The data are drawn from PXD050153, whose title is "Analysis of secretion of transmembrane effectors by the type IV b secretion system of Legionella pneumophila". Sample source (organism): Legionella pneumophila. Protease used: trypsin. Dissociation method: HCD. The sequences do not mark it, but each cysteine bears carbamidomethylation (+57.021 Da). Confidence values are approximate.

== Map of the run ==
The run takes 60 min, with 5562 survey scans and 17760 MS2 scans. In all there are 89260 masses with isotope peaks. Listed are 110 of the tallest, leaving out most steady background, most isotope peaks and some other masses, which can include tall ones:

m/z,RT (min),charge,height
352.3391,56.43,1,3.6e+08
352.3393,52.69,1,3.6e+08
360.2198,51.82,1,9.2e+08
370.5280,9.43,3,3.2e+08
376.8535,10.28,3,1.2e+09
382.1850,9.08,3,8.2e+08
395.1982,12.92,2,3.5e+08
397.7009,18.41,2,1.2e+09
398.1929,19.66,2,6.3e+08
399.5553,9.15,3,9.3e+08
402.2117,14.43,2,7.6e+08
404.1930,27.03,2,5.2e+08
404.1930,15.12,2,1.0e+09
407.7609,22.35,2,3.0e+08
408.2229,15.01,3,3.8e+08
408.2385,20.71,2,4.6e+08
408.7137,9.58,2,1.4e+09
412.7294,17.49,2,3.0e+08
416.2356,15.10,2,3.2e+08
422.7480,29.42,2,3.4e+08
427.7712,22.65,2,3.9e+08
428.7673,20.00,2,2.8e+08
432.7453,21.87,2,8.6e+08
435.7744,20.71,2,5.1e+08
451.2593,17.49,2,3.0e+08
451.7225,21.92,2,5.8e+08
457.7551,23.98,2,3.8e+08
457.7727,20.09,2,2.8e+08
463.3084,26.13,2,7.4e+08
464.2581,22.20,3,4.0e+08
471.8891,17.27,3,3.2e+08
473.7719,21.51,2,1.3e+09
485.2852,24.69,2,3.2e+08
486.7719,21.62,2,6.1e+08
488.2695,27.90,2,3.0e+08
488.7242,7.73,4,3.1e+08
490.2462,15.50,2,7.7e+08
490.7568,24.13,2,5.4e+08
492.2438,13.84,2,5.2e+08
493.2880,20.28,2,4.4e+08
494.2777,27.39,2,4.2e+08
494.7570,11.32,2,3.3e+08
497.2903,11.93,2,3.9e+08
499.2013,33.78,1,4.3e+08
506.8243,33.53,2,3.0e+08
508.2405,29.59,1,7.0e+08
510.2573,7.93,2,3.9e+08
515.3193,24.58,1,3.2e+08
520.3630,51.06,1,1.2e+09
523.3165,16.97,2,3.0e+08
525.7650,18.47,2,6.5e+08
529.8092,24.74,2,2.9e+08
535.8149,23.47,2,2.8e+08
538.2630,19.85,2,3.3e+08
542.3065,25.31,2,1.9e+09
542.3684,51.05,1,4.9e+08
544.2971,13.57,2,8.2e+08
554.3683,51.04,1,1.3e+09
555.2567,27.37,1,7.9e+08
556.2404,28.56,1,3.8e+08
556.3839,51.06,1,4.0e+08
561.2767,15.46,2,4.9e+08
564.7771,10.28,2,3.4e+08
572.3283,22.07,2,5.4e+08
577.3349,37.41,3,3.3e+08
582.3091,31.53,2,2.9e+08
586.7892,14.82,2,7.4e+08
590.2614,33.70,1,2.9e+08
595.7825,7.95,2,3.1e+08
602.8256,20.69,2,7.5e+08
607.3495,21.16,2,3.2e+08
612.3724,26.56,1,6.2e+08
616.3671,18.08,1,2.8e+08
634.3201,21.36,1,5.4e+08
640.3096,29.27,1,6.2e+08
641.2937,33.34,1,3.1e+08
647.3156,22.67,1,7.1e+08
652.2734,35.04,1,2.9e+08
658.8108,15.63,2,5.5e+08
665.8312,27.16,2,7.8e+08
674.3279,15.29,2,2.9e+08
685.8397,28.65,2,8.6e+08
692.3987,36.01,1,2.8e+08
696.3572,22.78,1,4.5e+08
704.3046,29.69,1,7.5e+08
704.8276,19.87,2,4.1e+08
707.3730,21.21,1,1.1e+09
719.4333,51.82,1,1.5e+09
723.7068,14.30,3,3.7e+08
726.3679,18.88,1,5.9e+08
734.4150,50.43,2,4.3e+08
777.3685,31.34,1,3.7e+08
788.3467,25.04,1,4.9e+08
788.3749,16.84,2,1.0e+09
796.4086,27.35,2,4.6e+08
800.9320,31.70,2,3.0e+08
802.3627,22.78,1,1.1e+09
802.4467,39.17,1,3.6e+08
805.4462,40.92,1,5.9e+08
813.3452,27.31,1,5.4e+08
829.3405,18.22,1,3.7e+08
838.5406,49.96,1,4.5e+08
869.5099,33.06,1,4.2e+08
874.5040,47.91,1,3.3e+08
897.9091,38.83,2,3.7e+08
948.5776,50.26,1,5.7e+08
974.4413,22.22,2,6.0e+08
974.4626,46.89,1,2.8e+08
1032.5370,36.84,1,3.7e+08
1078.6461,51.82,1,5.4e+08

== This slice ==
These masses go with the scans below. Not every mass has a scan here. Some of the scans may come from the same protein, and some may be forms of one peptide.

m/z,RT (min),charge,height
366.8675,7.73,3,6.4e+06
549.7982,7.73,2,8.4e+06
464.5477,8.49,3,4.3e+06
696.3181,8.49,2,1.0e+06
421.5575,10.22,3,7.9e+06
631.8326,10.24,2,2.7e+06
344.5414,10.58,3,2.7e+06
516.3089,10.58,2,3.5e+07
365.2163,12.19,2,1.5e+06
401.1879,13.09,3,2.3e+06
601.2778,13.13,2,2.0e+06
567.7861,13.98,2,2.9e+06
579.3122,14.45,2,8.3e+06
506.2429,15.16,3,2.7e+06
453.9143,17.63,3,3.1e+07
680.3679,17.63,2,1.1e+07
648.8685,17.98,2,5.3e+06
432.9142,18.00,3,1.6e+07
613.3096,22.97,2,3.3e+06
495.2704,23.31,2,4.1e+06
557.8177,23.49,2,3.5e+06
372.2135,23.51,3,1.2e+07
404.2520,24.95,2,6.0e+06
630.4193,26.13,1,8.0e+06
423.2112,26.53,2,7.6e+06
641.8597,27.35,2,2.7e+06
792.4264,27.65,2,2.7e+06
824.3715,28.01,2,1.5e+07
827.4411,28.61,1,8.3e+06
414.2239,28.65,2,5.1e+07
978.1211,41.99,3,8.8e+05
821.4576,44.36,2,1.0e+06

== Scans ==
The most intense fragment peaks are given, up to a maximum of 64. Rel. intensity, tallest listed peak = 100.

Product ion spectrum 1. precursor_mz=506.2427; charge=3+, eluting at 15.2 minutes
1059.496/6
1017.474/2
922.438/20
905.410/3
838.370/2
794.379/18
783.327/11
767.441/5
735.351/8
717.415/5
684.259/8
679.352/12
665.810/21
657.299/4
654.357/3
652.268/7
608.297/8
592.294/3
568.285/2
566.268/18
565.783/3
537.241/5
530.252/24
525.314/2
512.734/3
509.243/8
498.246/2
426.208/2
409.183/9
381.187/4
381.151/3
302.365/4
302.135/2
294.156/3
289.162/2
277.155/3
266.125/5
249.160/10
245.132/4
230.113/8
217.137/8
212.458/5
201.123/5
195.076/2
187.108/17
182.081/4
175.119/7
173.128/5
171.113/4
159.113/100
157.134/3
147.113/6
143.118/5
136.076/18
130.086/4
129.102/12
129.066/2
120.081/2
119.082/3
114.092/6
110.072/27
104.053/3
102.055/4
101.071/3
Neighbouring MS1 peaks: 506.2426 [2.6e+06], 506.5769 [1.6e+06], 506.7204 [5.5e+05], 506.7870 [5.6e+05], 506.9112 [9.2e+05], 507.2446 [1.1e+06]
Likeliest peptide: SVDGVHQDLGGYNR
ID confidence: 99%
Protein: Calmodulin-dependent glutamylase SidJ (sidJ, Q5ZTK6)
Fragment annotation:
mz,ion
101.071,Q immonium
110.072,H immonium
136.076,Y immonium
143.118,internal-LG-CO
159.113,a2+
171.113,internal-LG
175.119,y1+
187.108,b2+
266.125,internal-HQ
289.162,y2+
294.156,internal-GVH
302.135,b3+
381.151,internal-HQD
409.183,internal-DGVH
509.243,y4+
530.252,y9++
566.268,y5+
608.297,y11++
657.299,y12-NH3++
665.810,y12++
679.352,y6+
794.379,y7+
838.370,b8+
905.410,y8-NH3+
922.438,y8+
1059.496,y9+

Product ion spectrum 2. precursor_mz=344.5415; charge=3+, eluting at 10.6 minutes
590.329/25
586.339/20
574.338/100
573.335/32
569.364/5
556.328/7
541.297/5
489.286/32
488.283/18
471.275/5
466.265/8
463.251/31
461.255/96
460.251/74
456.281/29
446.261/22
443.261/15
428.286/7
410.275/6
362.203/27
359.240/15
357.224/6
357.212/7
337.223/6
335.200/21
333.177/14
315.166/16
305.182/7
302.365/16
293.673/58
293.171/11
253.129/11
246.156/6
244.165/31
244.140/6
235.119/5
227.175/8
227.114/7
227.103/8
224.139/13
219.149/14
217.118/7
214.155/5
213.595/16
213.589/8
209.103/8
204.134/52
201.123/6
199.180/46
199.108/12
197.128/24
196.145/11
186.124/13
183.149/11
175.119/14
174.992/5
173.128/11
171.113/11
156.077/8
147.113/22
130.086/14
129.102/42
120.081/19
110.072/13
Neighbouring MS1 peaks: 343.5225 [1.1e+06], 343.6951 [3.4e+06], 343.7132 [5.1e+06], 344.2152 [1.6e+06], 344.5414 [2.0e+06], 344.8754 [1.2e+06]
Likeliest peptide: KVEVITGTGK
ID confidence: 99%
Protein: Dihydrolipoyl dehydrogenase (lpdA, Q5ZVD8)
Fragment annotation:
mz,ion
129.102,y1-H2O+
130.086,y1-NH3+
147.113,y1+
186.124,y2-H2O+
204.134,y2+
305.182,y3+
357.212,b3+
362.203,y4+
428.286,a4+
456.281,b4+
463.251,y5+
569.364,b5+

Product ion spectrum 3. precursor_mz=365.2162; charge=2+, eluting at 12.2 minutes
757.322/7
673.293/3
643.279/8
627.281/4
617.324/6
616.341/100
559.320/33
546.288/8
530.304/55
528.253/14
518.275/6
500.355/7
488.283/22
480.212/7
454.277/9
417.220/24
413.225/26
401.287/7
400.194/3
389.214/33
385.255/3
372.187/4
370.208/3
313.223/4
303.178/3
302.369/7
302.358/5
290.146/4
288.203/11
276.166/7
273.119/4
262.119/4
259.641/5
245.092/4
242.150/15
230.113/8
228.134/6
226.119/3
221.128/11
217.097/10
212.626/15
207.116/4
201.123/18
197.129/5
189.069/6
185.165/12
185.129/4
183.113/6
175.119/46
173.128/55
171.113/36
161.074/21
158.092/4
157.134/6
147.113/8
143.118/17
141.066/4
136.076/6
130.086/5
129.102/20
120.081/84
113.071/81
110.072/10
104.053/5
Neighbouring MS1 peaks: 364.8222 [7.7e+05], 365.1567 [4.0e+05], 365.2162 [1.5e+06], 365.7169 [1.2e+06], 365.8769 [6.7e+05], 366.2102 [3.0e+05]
Likeliest peptide: LGAVVDR
ID confidence: 99%
Protein: Succinate--CoA ligase [ADP-forming] subunit beta (sucC, Q5X7K6)
Fragment annotation:
mz,ion
143.118,a2+
158.092,y1-NH3+
171.113,b2+
175.119,y1+
228.134,internal-GAV
242.150,b3+
273.119,y2-NH3+
290.146,y2+
372.187,y3-NH3+
389.214,y3+
488.283,y4+
559.320,y5+
616.341,y6+

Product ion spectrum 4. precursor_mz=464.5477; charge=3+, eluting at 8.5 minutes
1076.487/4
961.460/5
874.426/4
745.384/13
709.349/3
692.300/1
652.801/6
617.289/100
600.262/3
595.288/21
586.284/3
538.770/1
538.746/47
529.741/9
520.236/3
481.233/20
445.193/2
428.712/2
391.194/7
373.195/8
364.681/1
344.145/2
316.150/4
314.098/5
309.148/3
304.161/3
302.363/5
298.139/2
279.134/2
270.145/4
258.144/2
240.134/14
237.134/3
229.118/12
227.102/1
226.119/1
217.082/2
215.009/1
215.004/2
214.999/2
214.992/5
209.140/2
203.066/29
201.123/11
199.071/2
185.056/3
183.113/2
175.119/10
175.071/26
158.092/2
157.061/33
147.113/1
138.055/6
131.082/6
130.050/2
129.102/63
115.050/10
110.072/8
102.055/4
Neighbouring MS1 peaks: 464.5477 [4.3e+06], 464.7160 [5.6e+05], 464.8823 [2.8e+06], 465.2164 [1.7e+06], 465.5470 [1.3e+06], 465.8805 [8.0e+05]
Likeliest peptide: SDIDSEKPESER
ID confidence: 99%
Protein: Calmodulin-dependent glutamylase SidJ (sidJ, Q5ZTK6)
Fragment annotation:
mz,ion
102.055,E immonium
158.092,y1-NH3+
175.071,a2+
175.119,y1+
185.056,b2-H2O+
199.071,internal-SE-H2O
201.123,internal-DI-CO
203.066,b2+
217.082,internal-SE
227.102,internal-PE
229.118,internal-DI
240.134,internal-EK-H2O
258.144,internal-EK
298.139,b3-H2O+
304.161,y2+
309.148,y5++
316.150,b3+
344.145,internal-DID
364.681,y6-NH3++
373.195,y6++
391.194,y3+
428.712,y7-H2O++
445.193,internal-IDSE
481.233,y8++
520.236,y4+
529.741,y9-H2O++
538.746,y9++
586.284,y10-H2O++
595.288,y10++
600.262,y5-NH3+
617.289,y5+
652.801,y11++
745.384,y6+
874.426,y7+
961.460,y8+
1076.487,y9+

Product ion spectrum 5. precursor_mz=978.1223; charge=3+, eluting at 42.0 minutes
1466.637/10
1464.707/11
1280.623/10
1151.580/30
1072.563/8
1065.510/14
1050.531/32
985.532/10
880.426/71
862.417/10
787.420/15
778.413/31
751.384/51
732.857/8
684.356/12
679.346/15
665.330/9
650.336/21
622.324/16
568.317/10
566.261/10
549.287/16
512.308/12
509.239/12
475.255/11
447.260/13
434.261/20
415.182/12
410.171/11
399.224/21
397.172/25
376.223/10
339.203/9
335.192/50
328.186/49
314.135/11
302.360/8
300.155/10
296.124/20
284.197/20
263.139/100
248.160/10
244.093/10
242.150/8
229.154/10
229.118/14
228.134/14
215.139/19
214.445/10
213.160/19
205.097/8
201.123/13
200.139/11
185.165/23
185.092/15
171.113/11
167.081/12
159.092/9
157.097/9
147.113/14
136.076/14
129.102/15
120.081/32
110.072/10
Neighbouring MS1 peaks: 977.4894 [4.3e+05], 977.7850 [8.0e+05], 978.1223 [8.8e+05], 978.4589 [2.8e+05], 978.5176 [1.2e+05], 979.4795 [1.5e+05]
Likeliest peptide: VLDFFGVDQSEDNPSETAVETTDVSTK selected as M+2
ID confidence: 99%
Protein: Calmodulin-dependent glutamylase SidJ (sidJ, Q5ZTK6)
Fragment annotation:
mz,ion
120.081,F immonium
129.102,y1-H2O+
147.113,y1+
157.097,internal-GV
167.081,internal-PS-H2O
171.113,internal-AV
185.092,internal-PS
185.165,a2+
201.123,internal-LD-CO
205.097,internal-FG
213.160,b2+
229.118,internal-LD
244.093,internal-DQ
248.160,y2+
296.124,internal-PSE-H2O
300.155,internal-AVE
314.135,internal-PSE
328.186,b3+
335.192,y3+
410.171,internal-DFF
415.182,internal-PSET
434.261,y4+
447.260,a4+
475.255,b4+
549.287,y5+
622.324,b5+
650.336,y6+
679.346,b6+
732.857,y14++
751.384,y7+
778.413,b7+
862.417,y8-H2O+
880.426,y8+
1050.531,y10+
1151.580,y11+
1280.623,y12+
1464.707,y14+
1466.637,b13+

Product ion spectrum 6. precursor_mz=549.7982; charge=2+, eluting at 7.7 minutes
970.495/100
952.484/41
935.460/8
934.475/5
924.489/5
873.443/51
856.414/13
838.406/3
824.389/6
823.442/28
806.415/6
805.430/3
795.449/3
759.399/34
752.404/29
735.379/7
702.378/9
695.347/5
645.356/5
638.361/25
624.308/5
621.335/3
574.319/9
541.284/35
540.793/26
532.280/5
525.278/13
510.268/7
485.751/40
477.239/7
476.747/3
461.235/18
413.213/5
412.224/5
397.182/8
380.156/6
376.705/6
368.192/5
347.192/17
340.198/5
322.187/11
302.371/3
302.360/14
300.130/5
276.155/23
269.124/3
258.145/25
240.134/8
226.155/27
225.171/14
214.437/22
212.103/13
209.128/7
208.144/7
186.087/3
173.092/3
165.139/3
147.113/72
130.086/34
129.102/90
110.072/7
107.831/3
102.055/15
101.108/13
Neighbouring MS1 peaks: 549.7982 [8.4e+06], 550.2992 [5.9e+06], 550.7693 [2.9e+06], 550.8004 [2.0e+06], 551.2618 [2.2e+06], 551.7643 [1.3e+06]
Likeliest peptide: KPNGGAINAEK
ID confidence: 99%
Protein: Dihydrolipoyl dehydrogenase (lpdA, Q5ZVD8)
Fragment annotation:
mz,ion
101.108,a1+
102.055,E immonium
129.102,y1-H2O+
130.086,y1-NH3+
147.113,y1+
186.087,internal-NA
208.144,b2-H2O+
209.128,b2-NH3+
212.103,internal-PN
226.155,b2+
258.145,y2-H2O+
269.124,internal-PNG
276.155,y2+
300.130,internal-NGGA
322.187,b3-H2O+
340.198,b3+
347.192,y3+
368.192,b8-NH3++
376.705,b8++
397.182,internal-PNGGA
412.224,b9++
461.235,y4+
476.747,b10++
477.239,y10-NH3++
485.751,y10++
510.268,internal-PNGGAI
525.278,b6+
540.793,parent-H2O++
541.284,parent-NH3++
574.319,y5+
621.335,b7-NH3+
638.361,b7+
645.356,y6+
702.378,y7+
735.379,b8-NH3+
752.404,b8+
759.399,y8+
795.449,a9+
805.430,b9-H2O+
806.415,b9-NH3+
823.442,b9+
856.414,y9-NH3+
873.443,y9+
924.489,a10+
934.475,b10-H2O+
935.460,b10-NH3+
952.484,b10+
970.495,y10+

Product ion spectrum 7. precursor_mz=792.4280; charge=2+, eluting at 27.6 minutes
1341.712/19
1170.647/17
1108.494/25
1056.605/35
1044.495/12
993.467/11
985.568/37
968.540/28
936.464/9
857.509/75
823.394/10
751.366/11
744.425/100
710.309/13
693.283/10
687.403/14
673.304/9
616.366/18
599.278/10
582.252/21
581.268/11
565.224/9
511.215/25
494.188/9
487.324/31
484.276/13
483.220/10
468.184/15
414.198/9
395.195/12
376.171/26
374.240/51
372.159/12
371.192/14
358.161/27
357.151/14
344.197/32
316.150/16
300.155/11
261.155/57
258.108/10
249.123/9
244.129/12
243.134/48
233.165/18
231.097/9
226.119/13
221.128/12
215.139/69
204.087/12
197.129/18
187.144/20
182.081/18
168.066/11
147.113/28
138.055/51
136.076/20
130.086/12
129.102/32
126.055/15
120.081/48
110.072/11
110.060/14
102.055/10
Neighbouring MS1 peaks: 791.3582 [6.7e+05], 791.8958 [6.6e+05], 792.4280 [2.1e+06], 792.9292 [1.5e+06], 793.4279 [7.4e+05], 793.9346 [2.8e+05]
Likeliest peptide: LEGNNAQLGAEILNK
ID confidence: 90%
Protein: Succinate--CoA ligase [ADP-forming] subunit beta (sucC, Q5X7K6)
Fragment annotation:
mz,ion
102.055,E immonium
129.102,y1-H2O+
130.086,y1-NH3+
147.113,y1+
215.139,a2+
243.134,b2+
244.129,y2-NH3+
258.108,internal-GAE
261.155,y2+
300.155,b3+
357.151,internal-GNNA
371.192,internal-LGAE
374.240,y3+
414.198,b4+
487.324,y4+
511.215,b5-NH3+
581.268,b6-H2O+
582.252,b6-NH3+
599.278,b6+
616.366,y5+
687.403,y6+
710.309,b7-NH3+
744.425,y7+
823.394,b8-NH3+
857.509,y8+
968.540,y9-NH3+
985.568,y9+
1056.605,y10+
1170.647,y11+
1341.712,y13+

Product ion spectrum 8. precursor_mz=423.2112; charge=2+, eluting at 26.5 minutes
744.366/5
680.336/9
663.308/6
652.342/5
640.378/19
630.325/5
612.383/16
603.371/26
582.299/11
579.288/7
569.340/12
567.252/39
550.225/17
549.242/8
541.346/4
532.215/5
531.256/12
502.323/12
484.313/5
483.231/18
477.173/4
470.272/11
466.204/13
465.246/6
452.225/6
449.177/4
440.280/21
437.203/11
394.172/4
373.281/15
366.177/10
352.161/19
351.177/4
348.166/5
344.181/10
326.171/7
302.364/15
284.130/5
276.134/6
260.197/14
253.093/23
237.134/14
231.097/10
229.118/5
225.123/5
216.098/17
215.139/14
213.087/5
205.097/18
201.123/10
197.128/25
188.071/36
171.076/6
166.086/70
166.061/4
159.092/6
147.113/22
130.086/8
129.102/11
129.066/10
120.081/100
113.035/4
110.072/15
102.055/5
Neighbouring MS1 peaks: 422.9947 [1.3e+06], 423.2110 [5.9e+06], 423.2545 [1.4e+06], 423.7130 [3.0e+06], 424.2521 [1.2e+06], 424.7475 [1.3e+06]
Likeliest peptide: TNVHDLF
ID confidence: 99%
Protein: Calmodulin-dependent glutamylase SidJ (sidJ, Q5ZTK6)
Fragment annotation:
mz,ion
110.072,H immonium
120.081,F immonium
166.086,y1+
216.098,b2+
284.130,b5++
351.177,internal-NVH
352.161,internal-VHD
366.177,internal-HDL
452.225,b4+
465.246,internal-VHDL
466.204,internal-NVHD
531.256,y4+
549.242,b5-H2O+
550.225,b5-NH3+
567.252,b5+
630.325,y5+
652.342,a6+
663.308,b6-NH3+
680.336,b6+
744.366,y6+

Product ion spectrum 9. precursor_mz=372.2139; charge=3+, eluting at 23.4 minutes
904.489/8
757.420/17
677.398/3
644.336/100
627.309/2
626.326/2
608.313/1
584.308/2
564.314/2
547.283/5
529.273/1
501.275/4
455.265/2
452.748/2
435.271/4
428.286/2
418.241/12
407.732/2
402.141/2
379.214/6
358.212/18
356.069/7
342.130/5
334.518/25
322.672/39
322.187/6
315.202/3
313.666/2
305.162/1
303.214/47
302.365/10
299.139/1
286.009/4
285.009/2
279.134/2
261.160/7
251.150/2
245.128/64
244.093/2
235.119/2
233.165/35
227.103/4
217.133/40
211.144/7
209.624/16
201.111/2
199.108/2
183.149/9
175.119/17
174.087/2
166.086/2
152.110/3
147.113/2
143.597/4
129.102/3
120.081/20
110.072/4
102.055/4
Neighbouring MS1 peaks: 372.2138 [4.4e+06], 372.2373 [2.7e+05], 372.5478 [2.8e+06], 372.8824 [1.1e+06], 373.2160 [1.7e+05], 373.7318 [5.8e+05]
Likeliest peptide: LPFIPEDKR
ID confidence: 99%
Protein: Dihydrolipoyl dehydrogenase (lpdA, Q5ZVD8)
Fragment annotation:
mz,ion
102.055,E immonium
120.081,F immonium
143.597,y2-NH3++
152.110,y2++
175.119,y1+
183.149,a2+
199.108,internal-PE-CO
201.111,y3-NH3++
209.624,y3++
211.144,b2+
217.133,internal-PF-CO
227.103,internal-PE
233.165,internal-FI-CO
245.128,internal-PF
261.160,internal-FI
303.214,y2+
313.666,y5-H2O++
322.672,y5++
334.518,y8+++
342.130,internal-PED
358.212,b3+
379.214,y6++
418.241,y3+
452.748,y7++
455.265,internal-PFIP
501.275,y8++
529.273,y4-H2O+
547.283,y4+
584.308,internal-PFIPE
626.326,y5-H2O+
627.309,y5-NH3+
644.336,y5+
757.420,y6+
904.489,y7+

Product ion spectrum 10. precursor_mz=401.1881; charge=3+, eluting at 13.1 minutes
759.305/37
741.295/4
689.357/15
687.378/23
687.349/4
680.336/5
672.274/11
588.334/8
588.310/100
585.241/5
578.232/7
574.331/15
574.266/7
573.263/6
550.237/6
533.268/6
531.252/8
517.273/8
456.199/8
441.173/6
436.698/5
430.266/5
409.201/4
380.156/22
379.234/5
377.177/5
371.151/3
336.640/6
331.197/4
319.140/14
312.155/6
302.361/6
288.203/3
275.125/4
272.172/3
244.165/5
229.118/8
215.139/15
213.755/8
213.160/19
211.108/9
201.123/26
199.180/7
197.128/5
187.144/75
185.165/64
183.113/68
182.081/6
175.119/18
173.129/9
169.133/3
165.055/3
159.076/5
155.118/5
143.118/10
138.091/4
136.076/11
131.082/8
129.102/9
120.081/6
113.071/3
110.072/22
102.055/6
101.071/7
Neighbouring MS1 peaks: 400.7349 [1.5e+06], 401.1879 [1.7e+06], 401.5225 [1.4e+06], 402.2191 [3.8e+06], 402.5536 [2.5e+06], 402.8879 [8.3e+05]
Likeliest peptide: EVTLSSEHHY
ID confidence: 99%
Protein: Calmodulin-dependent glutamylase SidJ (sidJ, Q5ZTK6)
Fragment annotation:
mz,ion
102.055,a1+
110.072,H immonium
136.076,Y immonium
182.081,y1+
201.123,a2+
211.108,b2-H2O+
229.118,b2+
312.155,b3-H2O+
319.140,y2+
336.640,y5++
371.151,y6-H2O++
380.156,y6++
436.698,y7++
441.173,internal-SSEH
456.199,y3+
585.241,y4+
672.274,y5+
741.295,y6-H2O+
759.305,y6+

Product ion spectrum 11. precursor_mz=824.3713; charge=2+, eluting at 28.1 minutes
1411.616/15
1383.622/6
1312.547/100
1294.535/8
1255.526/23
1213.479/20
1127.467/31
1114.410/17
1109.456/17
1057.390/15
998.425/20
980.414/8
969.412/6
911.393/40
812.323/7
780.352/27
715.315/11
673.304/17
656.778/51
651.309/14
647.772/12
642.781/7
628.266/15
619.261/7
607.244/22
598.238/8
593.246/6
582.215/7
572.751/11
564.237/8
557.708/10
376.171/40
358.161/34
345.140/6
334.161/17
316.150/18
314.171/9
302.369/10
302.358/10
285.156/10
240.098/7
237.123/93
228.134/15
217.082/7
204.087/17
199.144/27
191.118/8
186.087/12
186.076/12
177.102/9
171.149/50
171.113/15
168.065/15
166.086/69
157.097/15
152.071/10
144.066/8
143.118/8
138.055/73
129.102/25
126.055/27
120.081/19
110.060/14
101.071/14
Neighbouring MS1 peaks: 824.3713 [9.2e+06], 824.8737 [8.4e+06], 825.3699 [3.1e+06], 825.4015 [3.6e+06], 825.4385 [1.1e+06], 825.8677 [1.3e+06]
Likeliest peptide: VVDEAHEMSEQGVAF
ID confidence: 99%
Protein: Dihydrolipoyl dehydrogenase (lpdA, Q5ZVD8)
Fragment annotation:
mz,ion
101.071,Q immonium
120.081,F immonium
129.102,internal-GV-CO
143.118,internal-VA-CO
157.097,internal-GV
166.086,y1+
171.113,internal-VA
171.149,a2+
186.087,internal-QG
199.144,b2+
217.082,internal-SE
228.134,internal-GVA
237.123,y2+
285.156,internal-QGV
314.171,b3+
345.140,internal-SEQ
564.237,b10++
619.261,b11-H2O++
628.266,b11++
647.772,b12-H2O++
651.309,b6+
656.778,b12++
780.352,b7+
911.393,b8+
980.414,b9-H2O+
998.425,b9+
1109.456,b10-H2O+
1127.467,b10+
1255.526,b11+
1294.535,b12-H2O+
1312.547,b12+
1383.622,a13+
1411.616,b13+

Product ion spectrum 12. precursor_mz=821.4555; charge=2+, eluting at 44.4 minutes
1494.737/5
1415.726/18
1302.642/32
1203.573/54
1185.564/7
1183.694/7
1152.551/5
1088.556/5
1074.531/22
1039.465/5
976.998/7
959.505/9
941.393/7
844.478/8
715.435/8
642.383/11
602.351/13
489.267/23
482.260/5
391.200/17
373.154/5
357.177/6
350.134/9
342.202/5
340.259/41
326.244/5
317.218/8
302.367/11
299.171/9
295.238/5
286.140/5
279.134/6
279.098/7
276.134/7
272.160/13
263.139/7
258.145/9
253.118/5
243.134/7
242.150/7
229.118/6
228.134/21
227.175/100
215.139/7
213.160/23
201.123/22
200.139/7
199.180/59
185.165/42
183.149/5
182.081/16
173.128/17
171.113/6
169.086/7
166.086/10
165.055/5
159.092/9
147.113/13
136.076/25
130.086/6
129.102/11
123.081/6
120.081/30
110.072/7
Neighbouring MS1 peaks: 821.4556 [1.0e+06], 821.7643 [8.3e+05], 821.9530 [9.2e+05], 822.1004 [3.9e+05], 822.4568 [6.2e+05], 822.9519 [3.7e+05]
Likeliest peptide: LLLVEDDELLGDAVK
ID confidence: 99%
Protein: Response regulator (C3928_06510, A0A0C9NUL1)
Fragment annotation:
mz,ion
129.102,y1-H2O+
130.086,y1-NH3+
147.113,y1+
171.113,internal-LG
185.165,internal-LV-CO
199.180,a2+
201.123,internal-VE-CO
213.160,internal-LV
215.139,internal-EL-CO
227.175,b2+
229.118,internal-VE
243.134,internal-EL
286.140,internal-LGD
317.218,y3+
326.244,internal-LLV
340.259,b3+
342.202,internal-LVE
357.177,internal-LGDA
489.267,y5+
602.351,y6+
715.435,y7+
844.478,y8+
959.505,y9+
1074.531,y10+
1185.564,y11-H2O+
1203.573,y11+
1302.642,y12+
1415.726,y13+

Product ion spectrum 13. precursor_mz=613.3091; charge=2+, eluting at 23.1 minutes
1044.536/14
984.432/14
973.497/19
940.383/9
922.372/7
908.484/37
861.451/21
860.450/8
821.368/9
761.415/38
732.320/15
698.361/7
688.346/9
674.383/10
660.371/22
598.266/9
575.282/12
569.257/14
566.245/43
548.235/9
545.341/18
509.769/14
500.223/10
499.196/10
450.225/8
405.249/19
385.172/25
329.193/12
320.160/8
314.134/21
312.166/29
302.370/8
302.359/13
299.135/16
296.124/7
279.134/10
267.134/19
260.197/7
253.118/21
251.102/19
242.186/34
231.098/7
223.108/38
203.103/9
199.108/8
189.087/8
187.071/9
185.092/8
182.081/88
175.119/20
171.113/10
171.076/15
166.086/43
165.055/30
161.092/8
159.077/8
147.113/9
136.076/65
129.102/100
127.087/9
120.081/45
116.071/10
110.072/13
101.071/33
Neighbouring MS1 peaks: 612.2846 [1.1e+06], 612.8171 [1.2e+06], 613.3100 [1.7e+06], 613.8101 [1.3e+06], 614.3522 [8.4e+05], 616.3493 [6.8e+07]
Likeliest peptide: LKYPSAPTDAY
ID confidence: 99%
Protein: Calmodulin-dependent glutamylase SidJ (sidJ, Q5ZTK6)
Fragment annotation:
mz,ion
136.076,Y immonium
182.081,y1+
242.186,b2+
253.118,y2+
296.124,internal-PTD-H2O
314.134,internal-PTD
385.172,internal-APTD
405.249,b3+
548.235,y5-H2O+
566.245,y5+
569.257,internal-PSAPTD
660.371,b6+
821.368,y8+
973.497,b9+
984.432,y9+
1044.536,b10+

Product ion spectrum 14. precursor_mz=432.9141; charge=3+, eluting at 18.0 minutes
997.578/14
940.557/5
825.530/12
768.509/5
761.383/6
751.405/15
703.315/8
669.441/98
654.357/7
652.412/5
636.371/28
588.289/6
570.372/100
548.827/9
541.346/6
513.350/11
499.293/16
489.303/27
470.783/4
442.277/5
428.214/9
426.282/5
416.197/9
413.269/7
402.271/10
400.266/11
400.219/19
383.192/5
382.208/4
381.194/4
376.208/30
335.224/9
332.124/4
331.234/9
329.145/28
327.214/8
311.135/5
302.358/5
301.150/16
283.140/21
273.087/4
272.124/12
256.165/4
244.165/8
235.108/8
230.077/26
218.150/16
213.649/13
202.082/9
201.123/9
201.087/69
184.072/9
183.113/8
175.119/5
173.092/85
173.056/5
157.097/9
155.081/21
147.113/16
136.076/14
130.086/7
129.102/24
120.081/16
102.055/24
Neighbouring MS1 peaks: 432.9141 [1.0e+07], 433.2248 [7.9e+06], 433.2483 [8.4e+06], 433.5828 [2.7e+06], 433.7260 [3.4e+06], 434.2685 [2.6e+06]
Likeliest peptide: AEVGDGVVGIRPK
ID confidence: 99%
Protein: Sodium:dicarboxylate symporter (lpg0886, Q5ZX47)
Fragment annotation:
mz,ion
102.055,E immonium
129.102,y1-H2O+
130.086,y1-NH3+
147.113,y1+
157.097,internal-VG
173.056,internal-GD
173.092,a2+
201.087,b2+
230.077,internal-GDG
244.165,y2+
256.165,internal-GVV
272.124,internal-VGD
327.214,internal-GIR
329.145,internal-VGDG
335.224,y6++
400.266,y3+
413.269,y8++
426.282,internal-VGIR
470.783,y9++
499.293,y10++
513.350,y4+
548.827,y11++
570.372,y5+
652.412,y6-NH3+
669.441,y6+
768.509,y7+
825.530,y8+
940.557,y9+
997.578,y10+

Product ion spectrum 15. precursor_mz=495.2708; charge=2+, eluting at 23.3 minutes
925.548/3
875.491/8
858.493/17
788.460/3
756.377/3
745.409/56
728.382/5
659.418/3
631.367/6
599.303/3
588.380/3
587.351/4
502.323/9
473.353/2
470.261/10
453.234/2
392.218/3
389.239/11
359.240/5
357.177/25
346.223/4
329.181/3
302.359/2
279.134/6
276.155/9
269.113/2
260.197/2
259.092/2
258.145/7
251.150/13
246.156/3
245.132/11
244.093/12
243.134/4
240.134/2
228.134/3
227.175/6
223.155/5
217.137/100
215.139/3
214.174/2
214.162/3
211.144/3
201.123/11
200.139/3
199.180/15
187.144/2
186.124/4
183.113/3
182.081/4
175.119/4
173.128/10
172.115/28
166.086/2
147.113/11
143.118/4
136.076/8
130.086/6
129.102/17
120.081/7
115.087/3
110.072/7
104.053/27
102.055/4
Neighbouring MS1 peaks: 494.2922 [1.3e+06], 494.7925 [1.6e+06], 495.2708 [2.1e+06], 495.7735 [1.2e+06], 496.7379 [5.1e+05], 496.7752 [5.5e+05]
Likeliest peptide: MINELIEK
ID confidence: 99%
Protein: Calmodulin-dependent glutamylase SidJ (sidJ, Q5ZTK6)
Fragment annotation:
mz,ion
102.055,E immonium
104.053,M immonium
129.102,y1-H2O+
130.086,y1-NH3+
147.113,y1+
199.180,internal-LI-CO
200.139,internal-IN-CO
215.139,internal-EL-CO
217.137,a2+
227.175,internal-LI
228.134,internal-IN
243.134,internal-EL
244.093,internal-NE
245.132,b2+
258.145,y2-H2O+
276.155,y2+
357.177,internal-INE
389.239,y3+
470.261,internal-INEL
502.323,y4+
631.367,y5+
728.382,y6-NH3+
745.409,y6+
858.493,y7+

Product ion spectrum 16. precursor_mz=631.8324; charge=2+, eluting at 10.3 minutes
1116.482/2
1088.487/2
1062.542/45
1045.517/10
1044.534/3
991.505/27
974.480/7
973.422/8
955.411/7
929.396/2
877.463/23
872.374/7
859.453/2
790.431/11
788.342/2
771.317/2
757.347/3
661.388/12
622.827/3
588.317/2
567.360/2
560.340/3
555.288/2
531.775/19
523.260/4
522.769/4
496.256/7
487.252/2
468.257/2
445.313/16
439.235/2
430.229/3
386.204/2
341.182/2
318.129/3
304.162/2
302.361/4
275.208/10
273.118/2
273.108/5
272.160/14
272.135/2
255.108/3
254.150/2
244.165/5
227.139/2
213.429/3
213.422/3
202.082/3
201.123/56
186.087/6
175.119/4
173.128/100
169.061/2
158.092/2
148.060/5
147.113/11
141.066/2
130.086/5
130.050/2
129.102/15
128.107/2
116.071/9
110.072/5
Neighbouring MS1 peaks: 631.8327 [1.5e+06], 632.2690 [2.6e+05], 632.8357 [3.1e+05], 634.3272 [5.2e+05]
Likeliest peptide: SLANSETDGIKK
ID confidence: 99%
Protein: Calmodulin-dependent glutamylase SidJ (sidJ, Q5ZTK6)
Fragment annotation:
mz,ion
129.102,y1-H2O+
130.086,y1-NH3+
147.113,y1+
158.092,internal-AN-CO
173.128,a2+
186.087,internal-AN
201.123,b2+
202.082,internal-NS
244.165,a3+
254.150,b3-H2O+
255.108,internal-ANS-H2O
272.160,b3+
273.118,internal-ANS
275.208,y2+
318.129,internal-SET
386.204,b4+
430.229,y8-H2O++
439.235,y8++
445.313,y4+
487.252,y9-H2O++
496.256,y9++
522.769,y10-H2O++
523.260,y10-NH3++
531.775,y10++
560.340,y5+
588.317,y11++
622.827,parent-H2O++
661.388,y6+
790.431,y7+
859.453,y8-H2O+
877.463,y8+
974.480,y9-NH3+
991.505,y9+
1044.534,y10-H2O+
1045.517,y10-NH3+
1062.542,y10+

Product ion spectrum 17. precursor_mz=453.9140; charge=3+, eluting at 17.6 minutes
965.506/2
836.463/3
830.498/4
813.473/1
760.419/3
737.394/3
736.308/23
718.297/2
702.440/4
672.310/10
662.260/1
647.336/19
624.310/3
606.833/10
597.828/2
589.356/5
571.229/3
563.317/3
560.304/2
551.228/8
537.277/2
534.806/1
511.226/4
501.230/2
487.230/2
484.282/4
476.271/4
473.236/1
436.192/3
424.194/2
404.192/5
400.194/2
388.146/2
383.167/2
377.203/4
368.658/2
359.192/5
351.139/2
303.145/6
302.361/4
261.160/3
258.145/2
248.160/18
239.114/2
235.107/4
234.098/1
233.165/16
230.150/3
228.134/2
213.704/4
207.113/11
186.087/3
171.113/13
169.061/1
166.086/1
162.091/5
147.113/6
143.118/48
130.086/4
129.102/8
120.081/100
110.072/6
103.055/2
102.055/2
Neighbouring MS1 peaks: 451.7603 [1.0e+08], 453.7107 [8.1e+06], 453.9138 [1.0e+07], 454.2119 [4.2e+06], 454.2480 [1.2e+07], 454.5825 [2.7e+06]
Likeliest peptide: FSGTHQIIVETK
ID confidence: 50%
Runners-up: FSGTHQILVETK (50%)
I/L variants: identical fragment masses.
Protein: Dihydrolipoyl dehydrogenase (lpdA, Q5ZVD8)
Fragment annotation for the first candidate:
mz,ion
102.055,E immonium
110.072,H immonium
120.081,F immonium
129.102,y1-H2O+
130.086,y1-NH3+
147.113,y1+
207.113,a2+
230.150,y2-H2O+
235.107,b2+
239.114,internal-TH
248.160,y2+
359.192,y3-H2O+
377.203,y3+
383.167,internal-SGTH
424.194,internal-GTHQ
476.271,y4+
484.282,y8++
534.806,y9++
563.317,y10++
589.356,y5+
597.828,y11-H2O++
606.833,y11++
702.440,y6+
813.473,y7-NH3+
830.498,y7+

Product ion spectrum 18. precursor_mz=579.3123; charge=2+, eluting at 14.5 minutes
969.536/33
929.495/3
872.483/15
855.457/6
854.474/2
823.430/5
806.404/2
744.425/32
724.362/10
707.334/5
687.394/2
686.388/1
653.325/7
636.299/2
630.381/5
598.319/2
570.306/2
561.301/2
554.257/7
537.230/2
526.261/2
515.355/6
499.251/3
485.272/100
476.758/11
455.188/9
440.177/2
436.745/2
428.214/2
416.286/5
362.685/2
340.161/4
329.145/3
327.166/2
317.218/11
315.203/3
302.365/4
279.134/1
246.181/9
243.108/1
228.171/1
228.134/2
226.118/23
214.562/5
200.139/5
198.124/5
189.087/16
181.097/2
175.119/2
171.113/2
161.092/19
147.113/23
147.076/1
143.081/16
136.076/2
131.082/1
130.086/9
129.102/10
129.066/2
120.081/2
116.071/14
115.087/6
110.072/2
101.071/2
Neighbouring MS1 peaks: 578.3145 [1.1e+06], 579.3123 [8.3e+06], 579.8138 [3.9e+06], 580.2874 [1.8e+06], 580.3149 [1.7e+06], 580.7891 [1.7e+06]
Likeliest peptide: STPQNDVVAVK
ID confidence: 99%
Protein: Calmodulin-dependent glutamylase SidJ (sidJ, Q5ZTK6)
Fragment annotation:
mz,ion
101.071,Q immonium
129.102,y1-H2O+
130.086,y1-NH3+
147.113,y1+
161.092,a2+
171.113,internal-VA
189.087,b2+
198.124,internal-PQ-CO
226.118,internal-PQ
228.171,y2-H2O+
243.108,internal-QN
246.181,y2+
317.218,y3+
327.166,internal-TPQ
329.145,internal-NDV
340.161,internal-PQN
416.286,y4+
428.214,internal-NDVV
436.745,y8++
455.188,internal-PQND
476.758,y9-NH3++
485.272,y9++
515.355,y5+
554.257,internal-PQNDV
570.306,parent-H2O++
630.381,y6+
653.325,internal-PQNDVV
744.425,y7+
854.474,y8-H2O+
855.457,y8-NH3+
872.483,y8+
969.536,y9+

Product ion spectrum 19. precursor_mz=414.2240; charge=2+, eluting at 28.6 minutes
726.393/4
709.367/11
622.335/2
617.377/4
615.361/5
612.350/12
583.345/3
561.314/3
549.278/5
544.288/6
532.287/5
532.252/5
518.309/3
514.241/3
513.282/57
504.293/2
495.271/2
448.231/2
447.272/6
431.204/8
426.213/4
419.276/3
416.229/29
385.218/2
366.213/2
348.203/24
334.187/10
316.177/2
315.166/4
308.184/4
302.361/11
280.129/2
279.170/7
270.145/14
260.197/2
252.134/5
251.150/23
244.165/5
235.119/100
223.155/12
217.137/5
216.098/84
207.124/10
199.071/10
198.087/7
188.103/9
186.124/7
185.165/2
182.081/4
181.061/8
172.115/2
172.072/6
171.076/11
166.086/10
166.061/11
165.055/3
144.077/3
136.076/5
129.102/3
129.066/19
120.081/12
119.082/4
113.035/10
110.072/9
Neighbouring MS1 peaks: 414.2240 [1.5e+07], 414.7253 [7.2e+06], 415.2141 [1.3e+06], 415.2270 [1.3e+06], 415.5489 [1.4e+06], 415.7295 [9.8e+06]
Likeliest peptide: TNVPHIF
ID confidence: 99%
Protein: Dihydrolipoyl dehydrogenase (lpdA, Q5ZVD8)
Fragment annotation:
mz,ion
110.072,H immonium
120.081,F immonium
166.086,y1+
188.103,a2+
198.087,b2-H2O+
199.071,b2-NH3+
207.124,internal-PH-CO
216.098,b2+
223.155,internal-HI-CO
235.119,internal-PH
251.150,internal-HI
279.170,y2+
315.166,b3+
334.187,internal-VPH
348.203,internal-PHI
416.229,y3+
447.272,internal-VPHI
448.231,internal-NVPH
495.271,y4-H2O+
513.282,y4+
532.252,b5-NH3+
549.278,b5+
612.350,y5+
709.367,y6-NH3+
726.393,y6+

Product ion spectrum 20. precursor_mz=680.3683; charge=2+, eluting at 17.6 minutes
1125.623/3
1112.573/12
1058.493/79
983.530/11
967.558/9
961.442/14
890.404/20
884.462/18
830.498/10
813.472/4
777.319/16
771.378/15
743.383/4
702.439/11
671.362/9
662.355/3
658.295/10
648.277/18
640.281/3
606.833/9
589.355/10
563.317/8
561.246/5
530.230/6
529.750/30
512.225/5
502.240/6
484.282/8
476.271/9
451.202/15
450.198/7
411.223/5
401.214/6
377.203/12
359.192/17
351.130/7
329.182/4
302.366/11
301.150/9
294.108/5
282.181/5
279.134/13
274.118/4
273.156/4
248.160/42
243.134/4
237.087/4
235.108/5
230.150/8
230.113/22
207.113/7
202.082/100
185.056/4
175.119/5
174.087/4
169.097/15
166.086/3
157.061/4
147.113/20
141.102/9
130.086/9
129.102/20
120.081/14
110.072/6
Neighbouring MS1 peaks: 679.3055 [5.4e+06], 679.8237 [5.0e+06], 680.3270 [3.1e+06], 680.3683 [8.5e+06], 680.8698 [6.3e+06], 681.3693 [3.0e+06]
Likeliest peptide: FSGTHQIIVETK
ID confidence: 50%
Runners-up: FSGTHQILVETK (50%)
I/L variants: identical fragment masses.
Protein: Dihydrolipoyl dehydrogenase (lpdA, Q5ZVD8)
Fragment annotation for the first candidate:
mz,ion
110.072,H immonium
120.081,F immonium
129.102,y1-H2O+
130.086,y1-NH3+
147.113,y1+
207.113,a2+
230.150,y2-H2O+
235.108,b2+
248.160,y2+
274.118,b3-H2O+
359.192,y3-H2O+
377.203,y3+
476.271,y4+
484.282,y8++
502.240,a5+
512.225,b5-H2O+
530.230,b5+
563.317,y10++
589.355,y5+
606.833,y11++
640.281,b6-H2O+
658.295,b6+
671.362,parent-H2O++
702.439,y6+
743.383,a7+
771.378,b7+
813.472,y7-NH3+
830.498,y7+
884.462,b8+
967.558,y8+
983.530,b9+
1112.573,b10+
1125.623,y10+

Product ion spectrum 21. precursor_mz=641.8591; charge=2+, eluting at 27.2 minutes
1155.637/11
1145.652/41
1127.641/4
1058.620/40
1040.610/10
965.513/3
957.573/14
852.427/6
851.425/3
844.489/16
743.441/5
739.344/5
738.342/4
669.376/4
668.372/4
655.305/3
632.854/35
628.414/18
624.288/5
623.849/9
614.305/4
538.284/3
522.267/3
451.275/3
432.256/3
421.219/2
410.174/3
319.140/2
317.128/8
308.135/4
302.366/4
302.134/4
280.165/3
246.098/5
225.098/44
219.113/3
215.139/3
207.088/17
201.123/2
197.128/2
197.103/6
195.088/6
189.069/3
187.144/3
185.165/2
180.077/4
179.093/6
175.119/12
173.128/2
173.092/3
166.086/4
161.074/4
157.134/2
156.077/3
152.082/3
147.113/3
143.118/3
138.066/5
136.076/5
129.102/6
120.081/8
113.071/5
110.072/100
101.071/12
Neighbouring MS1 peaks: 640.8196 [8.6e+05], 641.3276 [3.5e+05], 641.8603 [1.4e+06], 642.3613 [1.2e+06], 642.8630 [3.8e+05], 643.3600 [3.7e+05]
Likeliest peptide: HSTLTDNLLLR
ID confidence: 99%
Protein: Calmodulin-dependent glutamylase SidJ (sidJ, Q5ZTK6)
Fragment annotation:
mz,ion
110.072,H immonium
175.119,y1+
187.144,internal-TL-CO
197.103,a2+
197.128,internal-TL-H2O
207.088,b2-H2O+
215.139,internal-TL
225.098,b2+
308.135,b3-H2O+
421.219,b4-H2O+
522.267,b5-H2O+
628.414,y5+
632.854,parent-H2O++
655.305,b6+
743.441,y6+
844.489,y7+
957.573,y8+
1040.610,y9-H2O+
1058.620,y9+
1127.641,y10-H2O+
1145.652,y10+

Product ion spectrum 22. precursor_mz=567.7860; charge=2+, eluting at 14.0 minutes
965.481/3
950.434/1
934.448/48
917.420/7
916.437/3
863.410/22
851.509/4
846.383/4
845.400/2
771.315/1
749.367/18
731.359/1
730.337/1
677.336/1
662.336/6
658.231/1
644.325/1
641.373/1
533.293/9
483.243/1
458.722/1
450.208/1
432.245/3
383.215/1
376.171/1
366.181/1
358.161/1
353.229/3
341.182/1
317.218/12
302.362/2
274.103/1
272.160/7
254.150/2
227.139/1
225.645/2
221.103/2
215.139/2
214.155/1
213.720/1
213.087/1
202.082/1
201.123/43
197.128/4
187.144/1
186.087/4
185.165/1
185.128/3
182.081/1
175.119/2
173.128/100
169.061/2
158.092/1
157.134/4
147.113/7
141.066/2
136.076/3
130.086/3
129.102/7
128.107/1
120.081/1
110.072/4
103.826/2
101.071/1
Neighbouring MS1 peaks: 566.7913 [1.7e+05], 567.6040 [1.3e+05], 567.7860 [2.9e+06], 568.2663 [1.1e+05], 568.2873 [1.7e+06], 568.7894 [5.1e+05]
Compared with scan 16, the neutral mass is about 128.09 Da lighter. Recurring here: scan 16's b2+, b3+ and y1+. Shifted by that mass: that scan's y4+ to 317.218 (y3+ here), y5+ to 432.245 (y4+ here), y6+ to 533.293 (y5+ here), y7+ to 662.336 (y6+ here), y8+ to 749.367 (y7+ here).
Likeliest peptide: SLANSETDGIK
ID confidence: 99%
Protein: Calmodulin-dependent glutamylase SidJ (sidJ, Q5ZTK6)
Fragment annotation:
mz,ion
129.102,y1-H2O+
130.086,y1-NH3+
147.113,y1+
157.134,internal-LA-CO
158.092,internal-AN-CO
173.128,a2+
185.128,internal-LA
186.087,internal-AN
201.123,b2+
202.082,internal-NS
254.150,b3-H2O+
272.160,b3+
274.103,internal-TDG
317.218,y3+
366.181,y7-H2O++
432.245,y4+
458.722,y9-H2O++
533.293,y5+
644.325,y6-H2O+
662.336,y6+
731.359,y7-H2O+
749.367,y7+
845.400,y8-H2O+
846.383,y8-NH3+
863.410,y8+
916.437,y9-H2O+
917.420,y9-NH3+
934.448,y9+

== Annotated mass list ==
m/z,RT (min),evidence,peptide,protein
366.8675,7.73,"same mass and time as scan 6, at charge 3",KPNGGAINAEK,lpdA
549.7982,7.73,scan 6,KPNGGAINAEK,lpdA
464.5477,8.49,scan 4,SDIDSEKPESER,sidJ
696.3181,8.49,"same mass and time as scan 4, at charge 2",SDIDSEKPESER,sidJ
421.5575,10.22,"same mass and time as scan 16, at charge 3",SLANSETDGIKK,sidJ
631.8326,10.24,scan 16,SLANSETDGIKK,sidJ
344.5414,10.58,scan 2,KVEVITGTGK,lpdA
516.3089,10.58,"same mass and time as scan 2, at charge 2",KVEVITGTGK,lpdA
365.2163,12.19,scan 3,LGAVVDR,sucC
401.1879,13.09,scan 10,EVTLSSEHHY,sidJ
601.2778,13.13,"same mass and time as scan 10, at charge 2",EVTLSSEHHY,sidJ
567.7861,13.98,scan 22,SLANSETDGIK,sidJ
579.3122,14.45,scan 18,STPQNDVVAVK,sidJ
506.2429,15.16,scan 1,SVDGVHQDLGGYNR,sidJ
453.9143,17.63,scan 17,FSGTHQIIVETK (I or L uncertain),lpdA
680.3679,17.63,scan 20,FSGTHQIIVETK (I or L uncertain),lpdA
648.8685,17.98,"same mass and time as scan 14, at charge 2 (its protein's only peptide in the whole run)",AEVGDGVVGIRPK,Sodium:dicarboxylate symporter (Q5ZX47) (rests on one peptide)
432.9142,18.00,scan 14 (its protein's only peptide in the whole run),AEVGDGVVGIRPK,Sodium:dicarboxylate symporter (Q5ZX47) (rests on one peptide)
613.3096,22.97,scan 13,LKYPSAPTDAY,sidJ
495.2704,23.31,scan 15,MINELIEK,sidJ
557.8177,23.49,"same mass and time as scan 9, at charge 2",LPFIPEDKR,lpdA
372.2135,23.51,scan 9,LPFIPEDKR,lpdA
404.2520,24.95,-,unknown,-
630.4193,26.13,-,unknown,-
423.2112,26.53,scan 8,TNVHDLF,sidJ
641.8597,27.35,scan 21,HSTLTDNLLLR,sidJ
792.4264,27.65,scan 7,LEGNNAQLGAEILNK,sucC
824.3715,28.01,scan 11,VVDEAHEMSEQGVAF,lpdA
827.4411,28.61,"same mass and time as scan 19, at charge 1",TNVPHIF,lpdA
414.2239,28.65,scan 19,TNVPHIF,lpdA
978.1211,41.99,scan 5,VLDFFGVDQSEDNPSETAVETTDVSTK selected as M+2,sidJ
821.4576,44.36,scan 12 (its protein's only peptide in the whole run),LLLVEDDELLGDAVK,Response regulator (A0A0C9NUL1) (rests on one peptide)

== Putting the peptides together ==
- Scans 1, 4, 5, 8, 10, 13, 15, 16, 18, 21 and 22: 11 peptides of Calmodulin-dependent glutamylase SidJ (sidJ, Q5ZTK6). These scans cover residues 8-34, 177-188, 212-219, 302-312, 317-326, 357-367, 469-475, 721-734, 815-825 and 856-867 of its 873 residues.
- Scans 2, 6, 9, 11, 17, 19 and 20: 6 peptides of Dihydrolipoyl dehydrogenase (lpdA, Q5ZVD8). These scans cover residues 67-81, 114-135, 157-165, 279-289 and 308-314 of its 479 residues.
- Scans 3 and 7: 2 peptides of Succinate--CoA ligase [ADP-forming] subunit beta (sucC, Q5X7K6). These scans cover residues 110-116 and 349-363 of its 387 residues.